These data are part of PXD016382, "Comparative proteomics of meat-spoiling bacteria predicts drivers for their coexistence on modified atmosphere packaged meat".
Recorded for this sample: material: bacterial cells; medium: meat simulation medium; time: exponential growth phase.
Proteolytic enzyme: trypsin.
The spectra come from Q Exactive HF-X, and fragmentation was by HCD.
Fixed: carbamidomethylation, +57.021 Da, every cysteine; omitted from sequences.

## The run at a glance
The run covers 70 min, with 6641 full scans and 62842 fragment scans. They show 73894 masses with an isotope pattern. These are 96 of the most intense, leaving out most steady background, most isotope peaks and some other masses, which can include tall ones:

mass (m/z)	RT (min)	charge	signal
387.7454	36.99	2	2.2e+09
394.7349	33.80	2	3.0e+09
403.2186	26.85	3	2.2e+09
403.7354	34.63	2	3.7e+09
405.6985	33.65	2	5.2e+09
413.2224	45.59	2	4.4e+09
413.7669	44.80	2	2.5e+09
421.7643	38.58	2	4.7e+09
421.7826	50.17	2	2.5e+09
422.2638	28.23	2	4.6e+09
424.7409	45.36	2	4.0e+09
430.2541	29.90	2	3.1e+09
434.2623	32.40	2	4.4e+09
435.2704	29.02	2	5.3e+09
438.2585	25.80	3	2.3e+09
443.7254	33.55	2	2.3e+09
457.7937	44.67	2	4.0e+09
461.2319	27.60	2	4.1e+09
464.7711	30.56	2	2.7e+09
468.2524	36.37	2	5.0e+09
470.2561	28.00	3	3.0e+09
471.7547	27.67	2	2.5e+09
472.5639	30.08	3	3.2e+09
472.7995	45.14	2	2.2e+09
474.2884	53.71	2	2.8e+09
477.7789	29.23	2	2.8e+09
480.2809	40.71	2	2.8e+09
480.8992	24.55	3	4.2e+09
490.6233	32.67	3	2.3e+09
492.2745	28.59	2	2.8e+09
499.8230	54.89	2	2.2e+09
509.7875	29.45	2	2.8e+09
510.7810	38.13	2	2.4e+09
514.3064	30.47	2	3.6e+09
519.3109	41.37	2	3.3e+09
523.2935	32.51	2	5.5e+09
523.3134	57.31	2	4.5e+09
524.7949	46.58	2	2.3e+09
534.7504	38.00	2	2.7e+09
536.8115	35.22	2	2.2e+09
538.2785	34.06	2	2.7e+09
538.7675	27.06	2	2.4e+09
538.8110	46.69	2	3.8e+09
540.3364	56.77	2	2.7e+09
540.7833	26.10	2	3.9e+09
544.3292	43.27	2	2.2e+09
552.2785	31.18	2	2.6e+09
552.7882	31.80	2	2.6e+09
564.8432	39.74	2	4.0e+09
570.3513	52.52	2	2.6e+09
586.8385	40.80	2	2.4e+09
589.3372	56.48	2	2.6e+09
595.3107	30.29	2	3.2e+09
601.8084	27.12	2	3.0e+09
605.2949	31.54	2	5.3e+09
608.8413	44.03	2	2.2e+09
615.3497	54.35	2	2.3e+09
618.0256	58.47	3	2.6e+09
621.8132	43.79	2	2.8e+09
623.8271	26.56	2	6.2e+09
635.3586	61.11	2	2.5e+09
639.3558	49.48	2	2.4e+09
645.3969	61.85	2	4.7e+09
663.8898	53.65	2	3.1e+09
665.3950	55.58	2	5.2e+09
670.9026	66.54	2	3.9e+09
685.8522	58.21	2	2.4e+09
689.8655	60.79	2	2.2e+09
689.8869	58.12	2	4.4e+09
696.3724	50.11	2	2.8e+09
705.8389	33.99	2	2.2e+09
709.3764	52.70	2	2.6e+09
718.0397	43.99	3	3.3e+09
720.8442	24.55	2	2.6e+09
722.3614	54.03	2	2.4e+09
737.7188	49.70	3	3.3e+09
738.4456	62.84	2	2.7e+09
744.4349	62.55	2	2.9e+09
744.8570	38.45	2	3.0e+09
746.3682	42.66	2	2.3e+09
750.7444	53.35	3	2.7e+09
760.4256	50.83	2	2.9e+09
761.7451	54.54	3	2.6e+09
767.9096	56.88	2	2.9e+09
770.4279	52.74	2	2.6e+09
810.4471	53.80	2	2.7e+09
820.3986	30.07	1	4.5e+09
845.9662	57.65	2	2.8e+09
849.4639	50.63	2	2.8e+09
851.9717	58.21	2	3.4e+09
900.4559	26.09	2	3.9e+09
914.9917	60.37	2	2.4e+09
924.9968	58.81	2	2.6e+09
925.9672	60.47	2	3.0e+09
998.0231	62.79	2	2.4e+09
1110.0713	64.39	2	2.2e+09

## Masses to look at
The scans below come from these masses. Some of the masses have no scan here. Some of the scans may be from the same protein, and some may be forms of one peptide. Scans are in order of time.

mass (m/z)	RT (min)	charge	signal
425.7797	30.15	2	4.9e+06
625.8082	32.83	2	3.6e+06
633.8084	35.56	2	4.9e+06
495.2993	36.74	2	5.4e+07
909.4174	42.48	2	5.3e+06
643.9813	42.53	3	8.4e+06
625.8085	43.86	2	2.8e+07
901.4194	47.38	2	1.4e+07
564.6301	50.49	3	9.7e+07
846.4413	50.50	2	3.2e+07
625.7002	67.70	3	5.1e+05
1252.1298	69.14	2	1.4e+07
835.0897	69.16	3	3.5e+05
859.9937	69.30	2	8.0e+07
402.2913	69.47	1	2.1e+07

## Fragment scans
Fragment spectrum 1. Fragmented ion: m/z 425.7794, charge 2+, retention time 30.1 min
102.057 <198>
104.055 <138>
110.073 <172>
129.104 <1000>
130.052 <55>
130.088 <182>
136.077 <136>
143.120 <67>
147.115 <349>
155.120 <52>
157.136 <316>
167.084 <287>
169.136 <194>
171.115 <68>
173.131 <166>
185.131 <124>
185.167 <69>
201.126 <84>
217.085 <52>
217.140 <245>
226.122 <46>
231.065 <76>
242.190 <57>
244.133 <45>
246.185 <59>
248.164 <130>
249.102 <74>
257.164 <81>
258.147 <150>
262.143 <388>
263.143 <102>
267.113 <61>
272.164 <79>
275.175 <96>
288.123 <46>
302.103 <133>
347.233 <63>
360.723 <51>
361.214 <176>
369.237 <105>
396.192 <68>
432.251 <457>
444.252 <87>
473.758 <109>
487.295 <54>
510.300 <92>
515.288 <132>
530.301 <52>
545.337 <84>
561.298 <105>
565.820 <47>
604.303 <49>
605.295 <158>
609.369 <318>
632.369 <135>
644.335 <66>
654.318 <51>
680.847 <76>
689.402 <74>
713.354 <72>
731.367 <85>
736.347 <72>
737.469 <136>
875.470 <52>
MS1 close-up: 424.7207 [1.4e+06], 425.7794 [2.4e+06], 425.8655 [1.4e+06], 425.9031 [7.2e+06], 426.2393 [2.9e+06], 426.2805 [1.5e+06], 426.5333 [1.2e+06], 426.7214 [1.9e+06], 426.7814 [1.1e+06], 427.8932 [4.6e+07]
Fragment matches:
147.115 → y1 +K
248.164 → y2 +T
347.233 → y3 +V
510.300 → y4 +Y
609.369 → y5 +V
737.469 → y6 +K
369.237 → y6²⁺
242.190 → b2 +IK
129.104 → y1-H2O
130.088 → y1-NH3
360.723 → y6-NH3²⁺
487.295 → b4-NH3
136.077 → imm. Y
Ranked matches:
1. IKVYVTK (confident)

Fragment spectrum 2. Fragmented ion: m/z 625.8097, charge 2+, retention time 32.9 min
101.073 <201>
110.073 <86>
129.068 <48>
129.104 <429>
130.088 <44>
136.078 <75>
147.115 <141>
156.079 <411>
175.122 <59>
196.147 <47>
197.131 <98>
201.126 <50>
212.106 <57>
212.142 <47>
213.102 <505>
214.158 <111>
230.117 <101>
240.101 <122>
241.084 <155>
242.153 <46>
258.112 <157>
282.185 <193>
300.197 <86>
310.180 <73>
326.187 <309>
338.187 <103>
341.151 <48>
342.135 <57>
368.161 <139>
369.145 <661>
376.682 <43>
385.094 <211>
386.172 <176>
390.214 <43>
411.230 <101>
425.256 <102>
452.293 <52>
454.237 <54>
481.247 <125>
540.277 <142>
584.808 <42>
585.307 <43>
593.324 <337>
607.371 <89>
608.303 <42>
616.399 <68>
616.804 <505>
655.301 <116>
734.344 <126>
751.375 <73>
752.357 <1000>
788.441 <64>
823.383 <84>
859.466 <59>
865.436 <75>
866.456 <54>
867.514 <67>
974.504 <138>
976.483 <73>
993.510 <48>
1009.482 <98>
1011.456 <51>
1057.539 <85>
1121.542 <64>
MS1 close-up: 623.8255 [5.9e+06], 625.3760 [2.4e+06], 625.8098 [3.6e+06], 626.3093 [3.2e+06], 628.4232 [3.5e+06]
Fragment matches:
147.115 → y1 +K
310.180 → y2 +Y
411.230 → y3 +T
540.277 → y4 +E
655.301 → y5 +N(+0.98)
752.357 → y6 +P
376.682 → y6²⁺
865.436 → y7 +I
993.510 → y8 +Q
258.112 → b2 +QE
386.172 → b3 +Q
129.104 → y1-H2O
130.088 → y1-NH3
734.344 → y6-H2O
976.483 → y8-NH3
240.101 → b2-H2O
241.084 → b2-NH3
368.161 → b3-H2O
369.145 → b3-NH3
481.247 → b4-H2O
101.073 → a1
230.117 → a2
616.804 → p-H2O²⁺
214.158 → internal QI-CO
242.153 → internal QI
342.135 → internal PN(+0.98)E
454.237 → internal QIPN(+0.98)
136.078 → imm. Y
Ranked matches:
1. QEQIPN(+0.98)ETYK (confident)

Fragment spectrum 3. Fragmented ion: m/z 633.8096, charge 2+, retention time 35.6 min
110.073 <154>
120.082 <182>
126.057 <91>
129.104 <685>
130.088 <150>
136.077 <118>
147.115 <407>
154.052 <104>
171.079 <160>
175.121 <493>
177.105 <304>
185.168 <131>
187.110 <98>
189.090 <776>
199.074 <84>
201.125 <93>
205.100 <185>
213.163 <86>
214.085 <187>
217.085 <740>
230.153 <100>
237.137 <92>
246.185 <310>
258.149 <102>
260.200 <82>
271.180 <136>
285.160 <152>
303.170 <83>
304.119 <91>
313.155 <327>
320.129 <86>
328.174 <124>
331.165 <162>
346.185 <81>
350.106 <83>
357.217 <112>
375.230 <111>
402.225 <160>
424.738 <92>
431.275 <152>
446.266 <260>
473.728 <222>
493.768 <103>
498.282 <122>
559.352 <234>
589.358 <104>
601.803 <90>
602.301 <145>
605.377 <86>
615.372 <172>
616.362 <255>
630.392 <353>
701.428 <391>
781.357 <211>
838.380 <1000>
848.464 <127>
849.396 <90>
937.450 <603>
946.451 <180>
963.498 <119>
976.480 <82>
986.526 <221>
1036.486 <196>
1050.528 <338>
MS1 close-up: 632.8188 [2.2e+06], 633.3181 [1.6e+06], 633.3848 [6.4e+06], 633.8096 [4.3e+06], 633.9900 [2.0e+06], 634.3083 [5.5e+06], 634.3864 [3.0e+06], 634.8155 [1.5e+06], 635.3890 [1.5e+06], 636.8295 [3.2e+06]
Fragment matches:
147.115 → y1 +K
246.185 → y2 +V
375.230 → y3 +E
446.266 → y4 +A
559.352 → y5 +L
630.392 → y6 +A
701.428 → y7 +A
848.464 → y8 +M(+15.99)
424.738 → y8²⁺
963.498 → y9 +D
1050.528 → y10 +S
217.085 → b2 +SE
304.119 → b3 +S
129.104 → y1-H2O
130.088 → y1-NH3
357.217 → y3-H2O
986.526 → y10-CH4SO
199.074 → b2-H2O
189.090 → a2
601.803 → p-CH4SO²⁺
350.106 → internal SDM(+15.99)
Ranked matches:
1. SESDM(+15.99)AALAEVK (confident)

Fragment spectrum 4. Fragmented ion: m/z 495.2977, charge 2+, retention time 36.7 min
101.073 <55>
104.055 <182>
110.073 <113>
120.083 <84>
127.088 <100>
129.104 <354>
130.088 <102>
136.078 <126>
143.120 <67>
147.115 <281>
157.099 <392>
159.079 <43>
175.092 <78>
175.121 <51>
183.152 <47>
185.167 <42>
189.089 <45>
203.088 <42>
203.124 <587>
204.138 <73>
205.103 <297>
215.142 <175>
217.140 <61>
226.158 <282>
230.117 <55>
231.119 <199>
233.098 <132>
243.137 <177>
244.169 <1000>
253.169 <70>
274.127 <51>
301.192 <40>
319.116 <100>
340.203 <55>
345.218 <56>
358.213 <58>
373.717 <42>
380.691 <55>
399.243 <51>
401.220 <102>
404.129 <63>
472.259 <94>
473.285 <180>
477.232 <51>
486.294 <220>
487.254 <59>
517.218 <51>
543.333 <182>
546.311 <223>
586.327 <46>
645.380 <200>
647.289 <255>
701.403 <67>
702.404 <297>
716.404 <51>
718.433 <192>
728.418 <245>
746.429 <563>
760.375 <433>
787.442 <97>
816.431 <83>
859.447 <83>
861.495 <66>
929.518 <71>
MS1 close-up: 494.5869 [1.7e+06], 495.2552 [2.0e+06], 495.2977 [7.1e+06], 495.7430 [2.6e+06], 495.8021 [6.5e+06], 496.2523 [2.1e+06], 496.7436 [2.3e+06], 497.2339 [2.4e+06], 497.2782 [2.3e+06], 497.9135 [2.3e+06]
Fragment matches:
147.115 → y1 +K
244.169 → y2 +P
345.218 → y3 +T
546.311 → b4
645.380 → b5 +V
746.429 → b6 +T
373.717 → b6²⁺
129.104 → y1-H2O
130.088 → y1-NH3
226.158 → y2-H2O
253.169 → b2-NH3
728.418 → b6-H2O
718.433 → a6
486.294 → p-H2O²⁺
120.083 → imm. F
Ranked matches:
1. IRFEVTPK (confident)

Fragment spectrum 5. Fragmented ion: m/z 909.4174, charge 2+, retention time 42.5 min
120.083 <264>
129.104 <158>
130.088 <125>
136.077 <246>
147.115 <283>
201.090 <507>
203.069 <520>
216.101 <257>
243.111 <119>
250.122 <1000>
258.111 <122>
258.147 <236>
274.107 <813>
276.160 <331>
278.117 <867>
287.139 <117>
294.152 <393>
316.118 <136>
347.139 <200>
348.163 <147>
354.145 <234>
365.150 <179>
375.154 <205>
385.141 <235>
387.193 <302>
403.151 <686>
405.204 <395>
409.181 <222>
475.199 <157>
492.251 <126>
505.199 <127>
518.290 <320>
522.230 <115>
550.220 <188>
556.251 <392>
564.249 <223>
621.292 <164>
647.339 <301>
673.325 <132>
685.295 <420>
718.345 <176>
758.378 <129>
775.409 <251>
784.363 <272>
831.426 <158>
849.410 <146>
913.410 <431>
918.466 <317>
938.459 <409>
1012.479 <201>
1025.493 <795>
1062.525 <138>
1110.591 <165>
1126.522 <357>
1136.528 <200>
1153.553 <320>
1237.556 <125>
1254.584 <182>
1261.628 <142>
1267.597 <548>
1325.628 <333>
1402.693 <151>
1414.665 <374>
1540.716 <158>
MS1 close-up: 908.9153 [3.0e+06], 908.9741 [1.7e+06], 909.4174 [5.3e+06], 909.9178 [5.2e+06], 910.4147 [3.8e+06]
Fragment matches:
147.115 → y1 +K
294.152 → y2 +M(+15.99)
409.181 → y3 +D
556.251 → y4 +F
685.295 → y5 +E
784.363 → y6 +V
913.410 → y7 +E
1012.479 → y8 +V
1126.522 → y9 +N
1254.584 → y10 +Q
1325.628 → y11 +A
1540.716 → y13 +SQ
278.117 → b2 +NY
365.150 → b3 +S
564.249 → b5 +QA
129.104 → y1-H2O
130.088 → y1-NH3
492.251 → y4-CH4SO
621.292 → y5-CH4SO
849.410 → y7-CH4SO
1062.525 → y9-CH4SO
1237.556 → y10-NH3
1261.628 → y11-CH4SO
718.345 → y12-H2O²⁺
347.139 → b3-H2O
475.199 → b4-H2O
250.122 → a2
287.139 → internal SQA
120.083 → imm. F
136.077 → imm. Y
Ranked matches:
1. NYSQAQNVEVEFDM(+15.99)K (confident)

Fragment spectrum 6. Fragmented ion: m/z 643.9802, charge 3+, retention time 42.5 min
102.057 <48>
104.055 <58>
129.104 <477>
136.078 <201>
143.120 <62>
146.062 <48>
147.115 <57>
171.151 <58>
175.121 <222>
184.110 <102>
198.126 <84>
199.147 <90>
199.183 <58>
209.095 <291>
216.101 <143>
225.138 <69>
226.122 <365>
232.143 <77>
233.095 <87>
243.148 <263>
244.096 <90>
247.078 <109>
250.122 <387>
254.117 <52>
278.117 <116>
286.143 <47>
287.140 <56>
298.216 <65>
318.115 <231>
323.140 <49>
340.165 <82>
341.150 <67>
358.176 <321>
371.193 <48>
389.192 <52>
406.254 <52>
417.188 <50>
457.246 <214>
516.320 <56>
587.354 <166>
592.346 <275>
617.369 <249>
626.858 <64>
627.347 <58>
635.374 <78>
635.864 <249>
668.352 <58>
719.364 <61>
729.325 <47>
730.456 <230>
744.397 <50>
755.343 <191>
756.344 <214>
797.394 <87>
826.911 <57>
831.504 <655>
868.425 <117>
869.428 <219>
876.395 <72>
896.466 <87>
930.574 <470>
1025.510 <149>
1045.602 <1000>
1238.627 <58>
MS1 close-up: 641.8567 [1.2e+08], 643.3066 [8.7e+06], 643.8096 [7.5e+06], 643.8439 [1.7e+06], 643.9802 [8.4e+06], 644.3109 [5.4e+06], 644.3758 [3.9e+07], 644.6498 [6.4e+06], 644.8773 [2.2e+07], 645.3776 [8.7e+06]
Compared with scan 5, the neutral mass is about 112.10 Da heavier. Shared peaks include scan 5's b2 and y1. Moved by the same mass: scan 5's y2 to 406.254 (y3 here), y4 to 668.352 (y5 here), y5 to 797.394 (y6 here), y6 to 896.466 (y7 here), y7 to 1025.510 (y8 here).
Fragment matches:
147.115 → y1 +K
406.254 → y3 +MK
668.352 → y5 +FD
797.394 → y6 +E
896.466 → y7 +V
1025.510 → y8 +E
1238.627 → y10 +NV
719.364 → y12²⁺ +AQ
826.911 → y14²⁺ +SQ
278.117 → b2 +NY
129.104 → y1-H2O
250.122 → a2
102.057 → imm. E
104.055 → imm. M
136.078 → imm. Y
Ranked matches:
1. NYSQAQNVEVEFDMKK (fairly confident)
Probably mixed in: NKDVTITLIDR, 2+, precursor 644.37. Ions: y1 175.121, b2 243.148, b3 358.176, b4 457.246, y4 516.320, y5 617.369, y6 730.456, y7 831.504, y8 930.574, y9 1045.602

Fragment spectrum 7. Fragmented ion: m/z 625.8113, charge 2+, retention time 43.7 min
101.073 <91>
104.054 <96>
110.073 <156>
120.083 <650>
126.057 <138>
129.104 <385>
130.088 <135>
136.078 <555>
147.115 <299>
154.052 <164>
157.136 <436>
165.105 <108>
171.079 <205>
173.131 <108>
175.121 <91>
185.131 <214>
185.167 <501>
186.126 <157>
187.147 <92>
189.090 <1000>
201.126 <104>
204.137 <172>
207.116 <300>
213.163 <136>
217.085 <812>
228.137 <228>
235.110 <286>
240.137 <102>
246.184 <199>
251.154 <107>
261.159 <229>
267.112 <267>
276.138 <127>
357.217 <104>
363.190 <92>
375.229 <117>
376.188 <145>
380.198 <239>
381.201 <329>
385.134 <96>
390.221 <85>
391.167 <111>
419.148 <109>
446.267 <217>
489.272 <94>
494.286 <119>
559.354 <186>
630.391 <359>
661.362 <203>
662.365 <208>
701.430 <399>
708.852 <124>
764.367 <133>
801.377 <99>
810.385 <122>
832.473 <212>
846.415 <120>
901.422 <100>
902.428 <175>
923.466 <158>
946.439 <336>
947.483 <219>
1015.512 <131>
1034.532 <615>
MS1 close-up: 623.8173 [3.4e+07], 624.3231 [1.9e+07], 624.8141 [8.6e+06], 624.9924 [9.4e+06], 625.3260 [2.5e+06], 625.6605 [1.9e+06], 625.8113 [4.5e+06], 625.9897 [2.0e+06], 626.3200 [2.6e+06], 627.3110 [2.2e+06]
Relative to scan 3, the neutral mass is about 16.00 Da lighter. The peaks in common include scan 3's b2, y1, y2, y3, y4, y5, y6 and y7. Shifted by that mass: that scan's y8 to 832.473, y10 to 1034.532.
Fragment matches:
147.115 → y1 +K
246.184 → y2 +V
375.229 → y3 +E
446.267 → y4 +A
559.354 → y5 +L
630.391 → y6 +A
701.430 → y7 +A
832.473 → y8 +M
1034.532 → y10 +SD
217.085 → b2 +SE
419.148 → b4 +SD
129.104 → y1-H2O
130.088 → y1-NH3
357.217 → y3-H2O
189.090 → a2
104.054 → imm. M
Ranked matches:
1. SESDMAALAEVK (confident)

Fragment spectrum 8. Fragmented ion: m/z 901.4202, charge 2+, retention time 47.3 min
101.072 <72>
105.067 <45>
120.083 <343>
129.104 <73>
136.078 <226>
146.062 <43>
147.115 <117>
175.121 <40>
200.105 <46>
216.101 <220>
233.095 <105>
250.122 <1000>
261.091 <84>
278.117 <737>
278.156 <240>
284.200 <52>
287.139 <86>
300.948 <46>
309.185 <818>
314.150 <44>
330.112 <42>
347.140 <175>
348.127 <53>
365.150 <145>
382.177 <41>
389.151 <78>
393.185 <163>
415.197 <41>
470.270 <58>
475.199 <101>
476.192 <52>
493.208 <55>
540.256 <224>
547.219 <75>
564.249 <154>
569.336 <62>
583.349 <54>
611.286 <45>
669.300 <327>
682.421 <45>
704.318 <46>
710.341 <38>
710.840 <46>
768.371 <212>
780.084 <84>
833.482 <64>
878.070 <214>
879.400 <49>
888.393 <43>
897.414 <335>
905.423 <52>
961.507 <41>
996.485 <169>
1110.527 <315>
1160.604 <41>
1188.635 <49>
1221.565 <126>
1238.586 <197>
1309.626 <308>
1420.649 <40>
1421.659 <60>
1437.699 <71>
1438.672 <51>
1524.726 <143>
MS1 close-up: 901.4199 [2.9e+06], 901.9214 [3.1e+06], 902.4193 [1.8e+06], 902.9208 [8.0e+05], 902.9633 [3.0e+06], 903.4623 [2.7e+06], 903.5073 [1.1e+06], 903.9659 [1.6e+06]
Against scan 5, the neutral mass is about 15.99 Da lighter. Recurring here: scan 5's b2, b3, b5 and y1. Moved by the same mass: that scan's y2 to 278.156, y3 to 393.185, y4 to 540.256, y5 to 669.300, y6 to 768.371.
Fragment matches:
147.115 → y1 +K
278.156 → y2 +M
393.185 → y3 +D
540.256 → y4 +F
669.300 → y5 +E
768.371 → y6 +V
897.414 → y7 +E
996.485 → y8 +V
1110.527 → y9 +N
1238.586 → y10 +Q
1309.626 → y11 +A
1437.699 → y12 +Q
1524.726 → y13 +S
278.117 → b2 +NY
365.150 → b3 +S
493.208 → b4 +Q
564.249 → b5 +A
905.423 → b8 +QNV
129.104 → y1-H2O
879.400 → y7-H2O
1221.565 → y10-NH3
611.286 → y10-NH3²⁺
1420.649 → y12-NH3
710.341 → y12-H2O²⁺
710.840 → y12-NH3²⁺
261.091 → b2-NH3
347.140 → b3-H2O
348.127 → b3-NH3
475.199 → b4-H2O
547.219 → b5-NH3
888.393 → b8-NH3
250.122 → a2
200.105 → internal QA
216.101 → internal SQ
287.139 → internal SQA
314.150 → internal AQN
415.197 → internal SQAQ
101.072 → imm. Q
120.083 → imm. F
136.078 → imm. Y
1421.659 → y12-NH3 iso1
Ranked matches:
1. NYSQAQNVEVEFDMK (confident)

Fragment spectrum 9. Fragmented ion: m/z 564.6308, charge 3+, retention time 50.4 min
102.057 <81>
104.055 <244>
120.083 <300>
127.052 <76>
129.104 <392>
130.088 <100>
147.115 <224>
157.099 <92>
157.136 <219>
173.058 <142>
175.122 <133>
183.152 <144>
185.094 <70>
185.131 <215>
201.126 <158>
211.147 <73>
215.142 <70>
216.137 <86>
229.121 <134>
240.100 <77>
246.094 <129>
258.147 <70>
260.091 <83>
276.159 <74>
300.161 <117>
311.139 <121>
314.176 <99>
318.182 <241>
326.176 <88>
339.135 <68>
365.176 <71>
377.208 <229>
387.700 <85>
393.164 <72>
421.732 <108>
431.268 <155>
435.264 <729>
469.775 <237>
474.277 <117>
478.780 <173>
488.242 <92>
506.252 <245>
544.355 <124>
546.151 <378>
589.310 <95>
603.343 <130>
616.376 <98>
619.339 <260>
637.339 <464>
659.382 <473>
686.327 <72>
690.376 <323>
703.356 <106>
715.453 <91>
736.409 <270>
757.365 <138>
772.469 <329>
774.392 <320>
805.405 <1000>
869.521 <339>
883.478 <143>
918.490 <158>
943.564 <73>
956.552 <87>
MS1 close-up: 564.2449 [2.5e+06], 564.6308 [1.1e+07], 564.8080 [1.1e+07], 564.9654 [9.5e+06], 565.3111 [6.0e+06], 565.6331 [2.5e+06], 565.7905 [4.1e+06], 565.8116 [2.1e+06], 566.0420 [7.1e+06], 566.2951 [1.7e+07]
Fragment matches:
147.115 → y1 +K
276.159 → y2 +E
377.208 → y3 +T
506.252 → y4 +E
619.339 → y5 +L
690.376 → y6 +A
805.405 → y7 +D
918.490 → y8 +L
216.137 → b2 +SK
589.310 → b5 +EML
703.356 → b6 +N
774.392 → b7 +A
387.700 → b7²⁺
129.104 → y1-H2O
130.088 → y1-NH3
258.147 → y2-H2O
488.242 → y4-H2O
686.327 → b6-NH3
757.365 → b7-NH3
300.161 → internal ALD
314.176 → internal ALE
102.057 → imm. E
104.055 → imm. M
Ranked matches:
1. SKEMLNALDALETEK (confident)
Probably mixed in: GDSPIDLLGNK, 2+, precursor 564.81. Ions: b2 173.058, b3 260.091, y3 318.182, y4 431.268, y5 544.355, y6 659.382, y7 772.469, y8 869.521, y9 956.552

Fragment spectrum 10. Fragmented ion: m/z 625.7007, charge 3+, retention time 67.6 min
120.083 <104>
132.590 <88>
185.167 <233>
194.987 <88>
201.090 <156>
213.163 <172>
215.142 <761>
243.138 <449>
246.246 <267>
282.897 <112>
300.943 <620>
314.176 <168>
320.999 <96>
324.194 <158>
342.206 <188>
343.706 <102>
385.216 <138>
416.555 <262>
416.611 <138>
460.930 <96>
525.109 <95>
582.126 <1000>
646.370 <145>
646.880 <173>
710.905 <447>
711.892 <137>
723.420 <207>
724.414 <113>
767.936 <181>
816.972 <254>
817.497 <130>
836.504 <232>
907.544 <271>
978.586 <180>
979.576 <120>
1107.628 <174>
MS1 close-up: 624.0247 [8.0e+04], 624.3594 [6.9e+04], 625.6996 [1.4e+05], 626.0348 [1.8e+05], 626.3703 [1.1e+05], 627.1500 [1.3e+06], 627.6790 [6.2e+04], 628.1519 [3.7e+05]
Fragment matches:
723.420 → y6
836.504 → y7 +L
907.544 → y8 +A
978.586 → y9 +A
1107.628 → y10 +E
646.370 → y12²⁺ +AL
710.905 → y13²⁺ +E
816.972 → y15²⁺ +VI
243.138 → b2 +EI
342.206 → b3 +V
324.194 → b3-H2O
215.142 → a2
185.167 → internal IV-CO
201.090 → internal EA
213.163 → internal IV
314.176 → internal IEA
Ranked matches:
1. EIVIEALEAALVSAYKR (confident)

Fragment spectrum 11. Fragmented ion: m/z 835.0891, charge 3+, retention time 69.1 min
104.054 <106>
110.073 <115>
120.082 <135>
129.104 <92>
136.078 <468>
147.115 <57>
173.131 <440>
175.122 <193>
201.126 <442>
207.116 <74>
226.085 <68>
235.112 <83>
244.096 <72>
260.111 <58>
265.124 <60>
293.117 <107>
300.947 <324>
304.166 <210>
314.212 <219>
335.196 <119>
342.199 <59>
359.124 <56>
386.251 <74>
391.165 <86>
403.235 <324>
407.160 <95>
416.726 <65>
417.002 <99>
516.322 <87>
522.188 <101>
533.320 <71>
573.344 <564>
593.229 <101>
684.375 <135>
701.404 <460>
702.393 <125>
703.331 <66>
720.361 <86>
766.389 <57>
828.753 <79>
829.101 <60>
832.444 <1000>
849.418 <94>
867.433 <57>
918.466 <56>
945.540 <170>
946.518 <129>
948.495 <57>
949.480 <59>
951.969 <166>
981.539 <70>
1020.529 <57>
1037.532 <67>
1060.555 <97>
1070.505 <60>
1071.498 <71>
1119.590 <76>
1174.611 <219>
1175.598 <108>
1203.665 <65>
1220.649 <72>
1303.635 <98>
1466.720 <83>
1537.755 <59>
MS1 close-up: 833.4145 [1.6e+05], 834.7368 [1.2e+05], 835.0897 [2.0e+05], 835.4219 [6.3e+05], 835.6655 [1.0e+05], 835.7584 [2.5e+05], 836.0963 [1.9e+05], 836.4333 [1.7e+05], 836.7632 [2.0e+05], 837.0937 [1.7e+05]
Fragment matches:
175.122 → y1 +R
304.166 → y2 +E
403.235 → y3 +V
516.322 → y4 +I
573.344 → y5 +G
701.404 → y6 +Q
832.444 → y7 +M
416.726 → y7²⁺
945.540 → y8 +I
1060.555 → y9 +D
1174.611 → y10 +N
1303.635 → y11 +E
1466.720 → y12 +Y
1537.755 → y13 +A
201.126 → b2 +SI
314.212 → b3 +I
720.361 → b6 +YNE
867.433 → b7 +F
1037.532 → b9 +VA
684.375 → y6-NH3
342.199 → y6-H2O²⁺
703.331 → b6-NH3
849.418 → b7-H2O
948.495 → b8-H2O
949.480 → b8-NH3
1020.529 → b9-NH3
173.131 → a2
207.116 → internal AY-CO
226.085 → internal NE-H2O
235.112 → internal AY
244.096 → internal NE
260.111 → internal MQ
265.124 → internal YE-CO
293.117 → internal YE
359.124 → internal END
391.165 → internal NEF
407.160 → internal YNE
522.188 → internal YEND
104.054 → imm. M
120.082 → imm. F
136.078 → imm. Y
Ranked matches:
1. SIIYNEFVAYENDIMQGIVER (confident)

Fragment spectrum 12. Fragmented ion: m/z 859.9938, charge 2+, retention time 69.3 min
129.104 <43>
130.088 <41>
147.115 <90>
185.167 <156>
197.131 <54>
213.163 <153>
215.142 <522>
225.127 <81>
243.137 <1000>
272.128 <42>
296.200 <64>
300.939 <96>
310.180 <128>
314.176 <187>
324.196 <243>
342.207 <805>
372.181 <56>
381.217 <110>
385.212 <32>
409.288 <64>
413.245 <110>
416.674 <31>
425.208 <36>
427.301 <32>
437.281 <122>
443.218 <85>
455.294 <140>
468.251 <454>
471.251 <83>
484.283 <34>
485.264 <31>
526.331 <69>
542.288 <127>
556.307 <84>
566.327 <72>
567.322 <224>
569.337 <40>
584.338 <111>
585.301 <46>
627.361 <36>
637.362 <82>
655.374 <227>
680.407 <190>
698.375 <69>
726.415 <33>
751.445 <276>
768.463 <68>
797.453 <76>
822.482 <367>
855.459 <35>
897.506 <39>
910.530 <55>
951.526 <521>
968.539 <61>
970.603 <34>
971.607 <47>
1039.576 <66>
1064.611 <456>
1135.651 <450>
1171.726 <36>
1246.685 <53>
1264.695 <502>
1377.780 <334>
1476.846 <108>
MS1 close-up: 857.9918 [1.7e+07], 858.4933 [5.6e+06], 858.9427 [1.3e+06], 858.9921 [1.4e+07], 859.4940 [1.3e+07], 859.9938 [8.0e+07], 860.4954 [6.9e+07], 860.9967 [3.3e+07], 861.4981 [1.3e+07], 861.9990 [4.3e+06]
Against scan 10, this peptide measures about 156.11 Da lighter. Recurring here: that scan's b2 and b3. Moved by the same mass: that scan's y6 to 567.322 (y5 here), y7 to 680.407 (y6 here), y8 to 751.445 (y7 here), y9 to 822.482 (y8 here), y10 to 951.526 (y9 here).
Fragment matches:
147.115 → y1 +K
310.180 → y2 +Y
381.217 → y3 +A
468.251 → y4 +S
567.322 → y5 +V
680.407 → y6 +L
751.445 → y7 +A
822.482 → y8 +A
951.526 → y9 +E
1064.611 → y10 +L
1135.651 → y11 +A
1264.695 → y12 +E
1377.780 → y13 +I
1476.846 → y14 +V
243.137 → b2 +EI
342.207 → b3 +V
455.294 → b4 +I
584.338 → b5 +E
655.374 → b6 +A
768.463 → b7 +L
897.506 → b8 +E
968.539 → b9 +A
1039.576 → b10 +A
129.104 → y1-H2O
130.088 → y1-NH3
1246.685 → y12-H2O
225.127 → b2-H2O
324.196 → b3-H2O
437.281 → b4-H2O
566.327 → b5-H2O
637.362 → b6-H2O
215.142 → a2
185.167 → internal IV-CO
213.163 → internal IV
272.128 → internal EAA
314.176 → internal IEA
385.212 → internal ALEA
413.245 → internal VIEA
443.218 → internal EALE
Ranked matches:
1. EIVIEALEAALVSAYK (confident)

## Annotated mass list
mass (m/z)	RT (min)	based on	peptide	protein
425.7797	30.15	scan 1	IKVYVTK	nusA
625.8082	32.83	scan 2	QEQIPN(+0.98)ETYK	nusA
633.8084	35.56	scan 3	SESDM(+15.99)AALAEVK	nusA
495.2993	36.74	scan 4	IRFEVTPK	a variant or close relative of nusA
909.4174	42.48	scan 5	NYSQAQNVEVEFDM(+15.99)K	nusA
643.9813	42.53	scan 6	NYSQAQNVEVEFDMKK	nusA
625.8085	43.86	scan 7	SESDMAALAEVK	nusA
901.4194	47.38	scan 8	NYSQAQNVEVEFDMK	nusA
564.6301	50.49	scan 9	SKEMLNALDALETEK	nusA
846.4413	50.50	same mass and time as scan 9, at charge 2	SKEMLNALDALETEK	nusA
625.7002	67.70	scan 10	EIVIEALEAALVSAYKR	nusA
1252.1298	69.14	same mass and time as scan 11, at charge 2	SIIYNEFVAYENDIMQGIVER	nusA
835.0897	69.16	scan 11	SIIYNEFVAYENDIMQGIVER	nusA
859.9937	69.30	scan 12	EIVIEALEAALVSAYK	nusA
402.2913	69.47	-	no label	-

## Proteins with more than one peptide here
- Scans 1, 2, 3, 4, 5, 6, 7, 8, 9, 10, 11 and 12: 10 peptides of Transcription termination/antitermination protein NusA (nusA, A0AAW9JU36) or of its close relatives.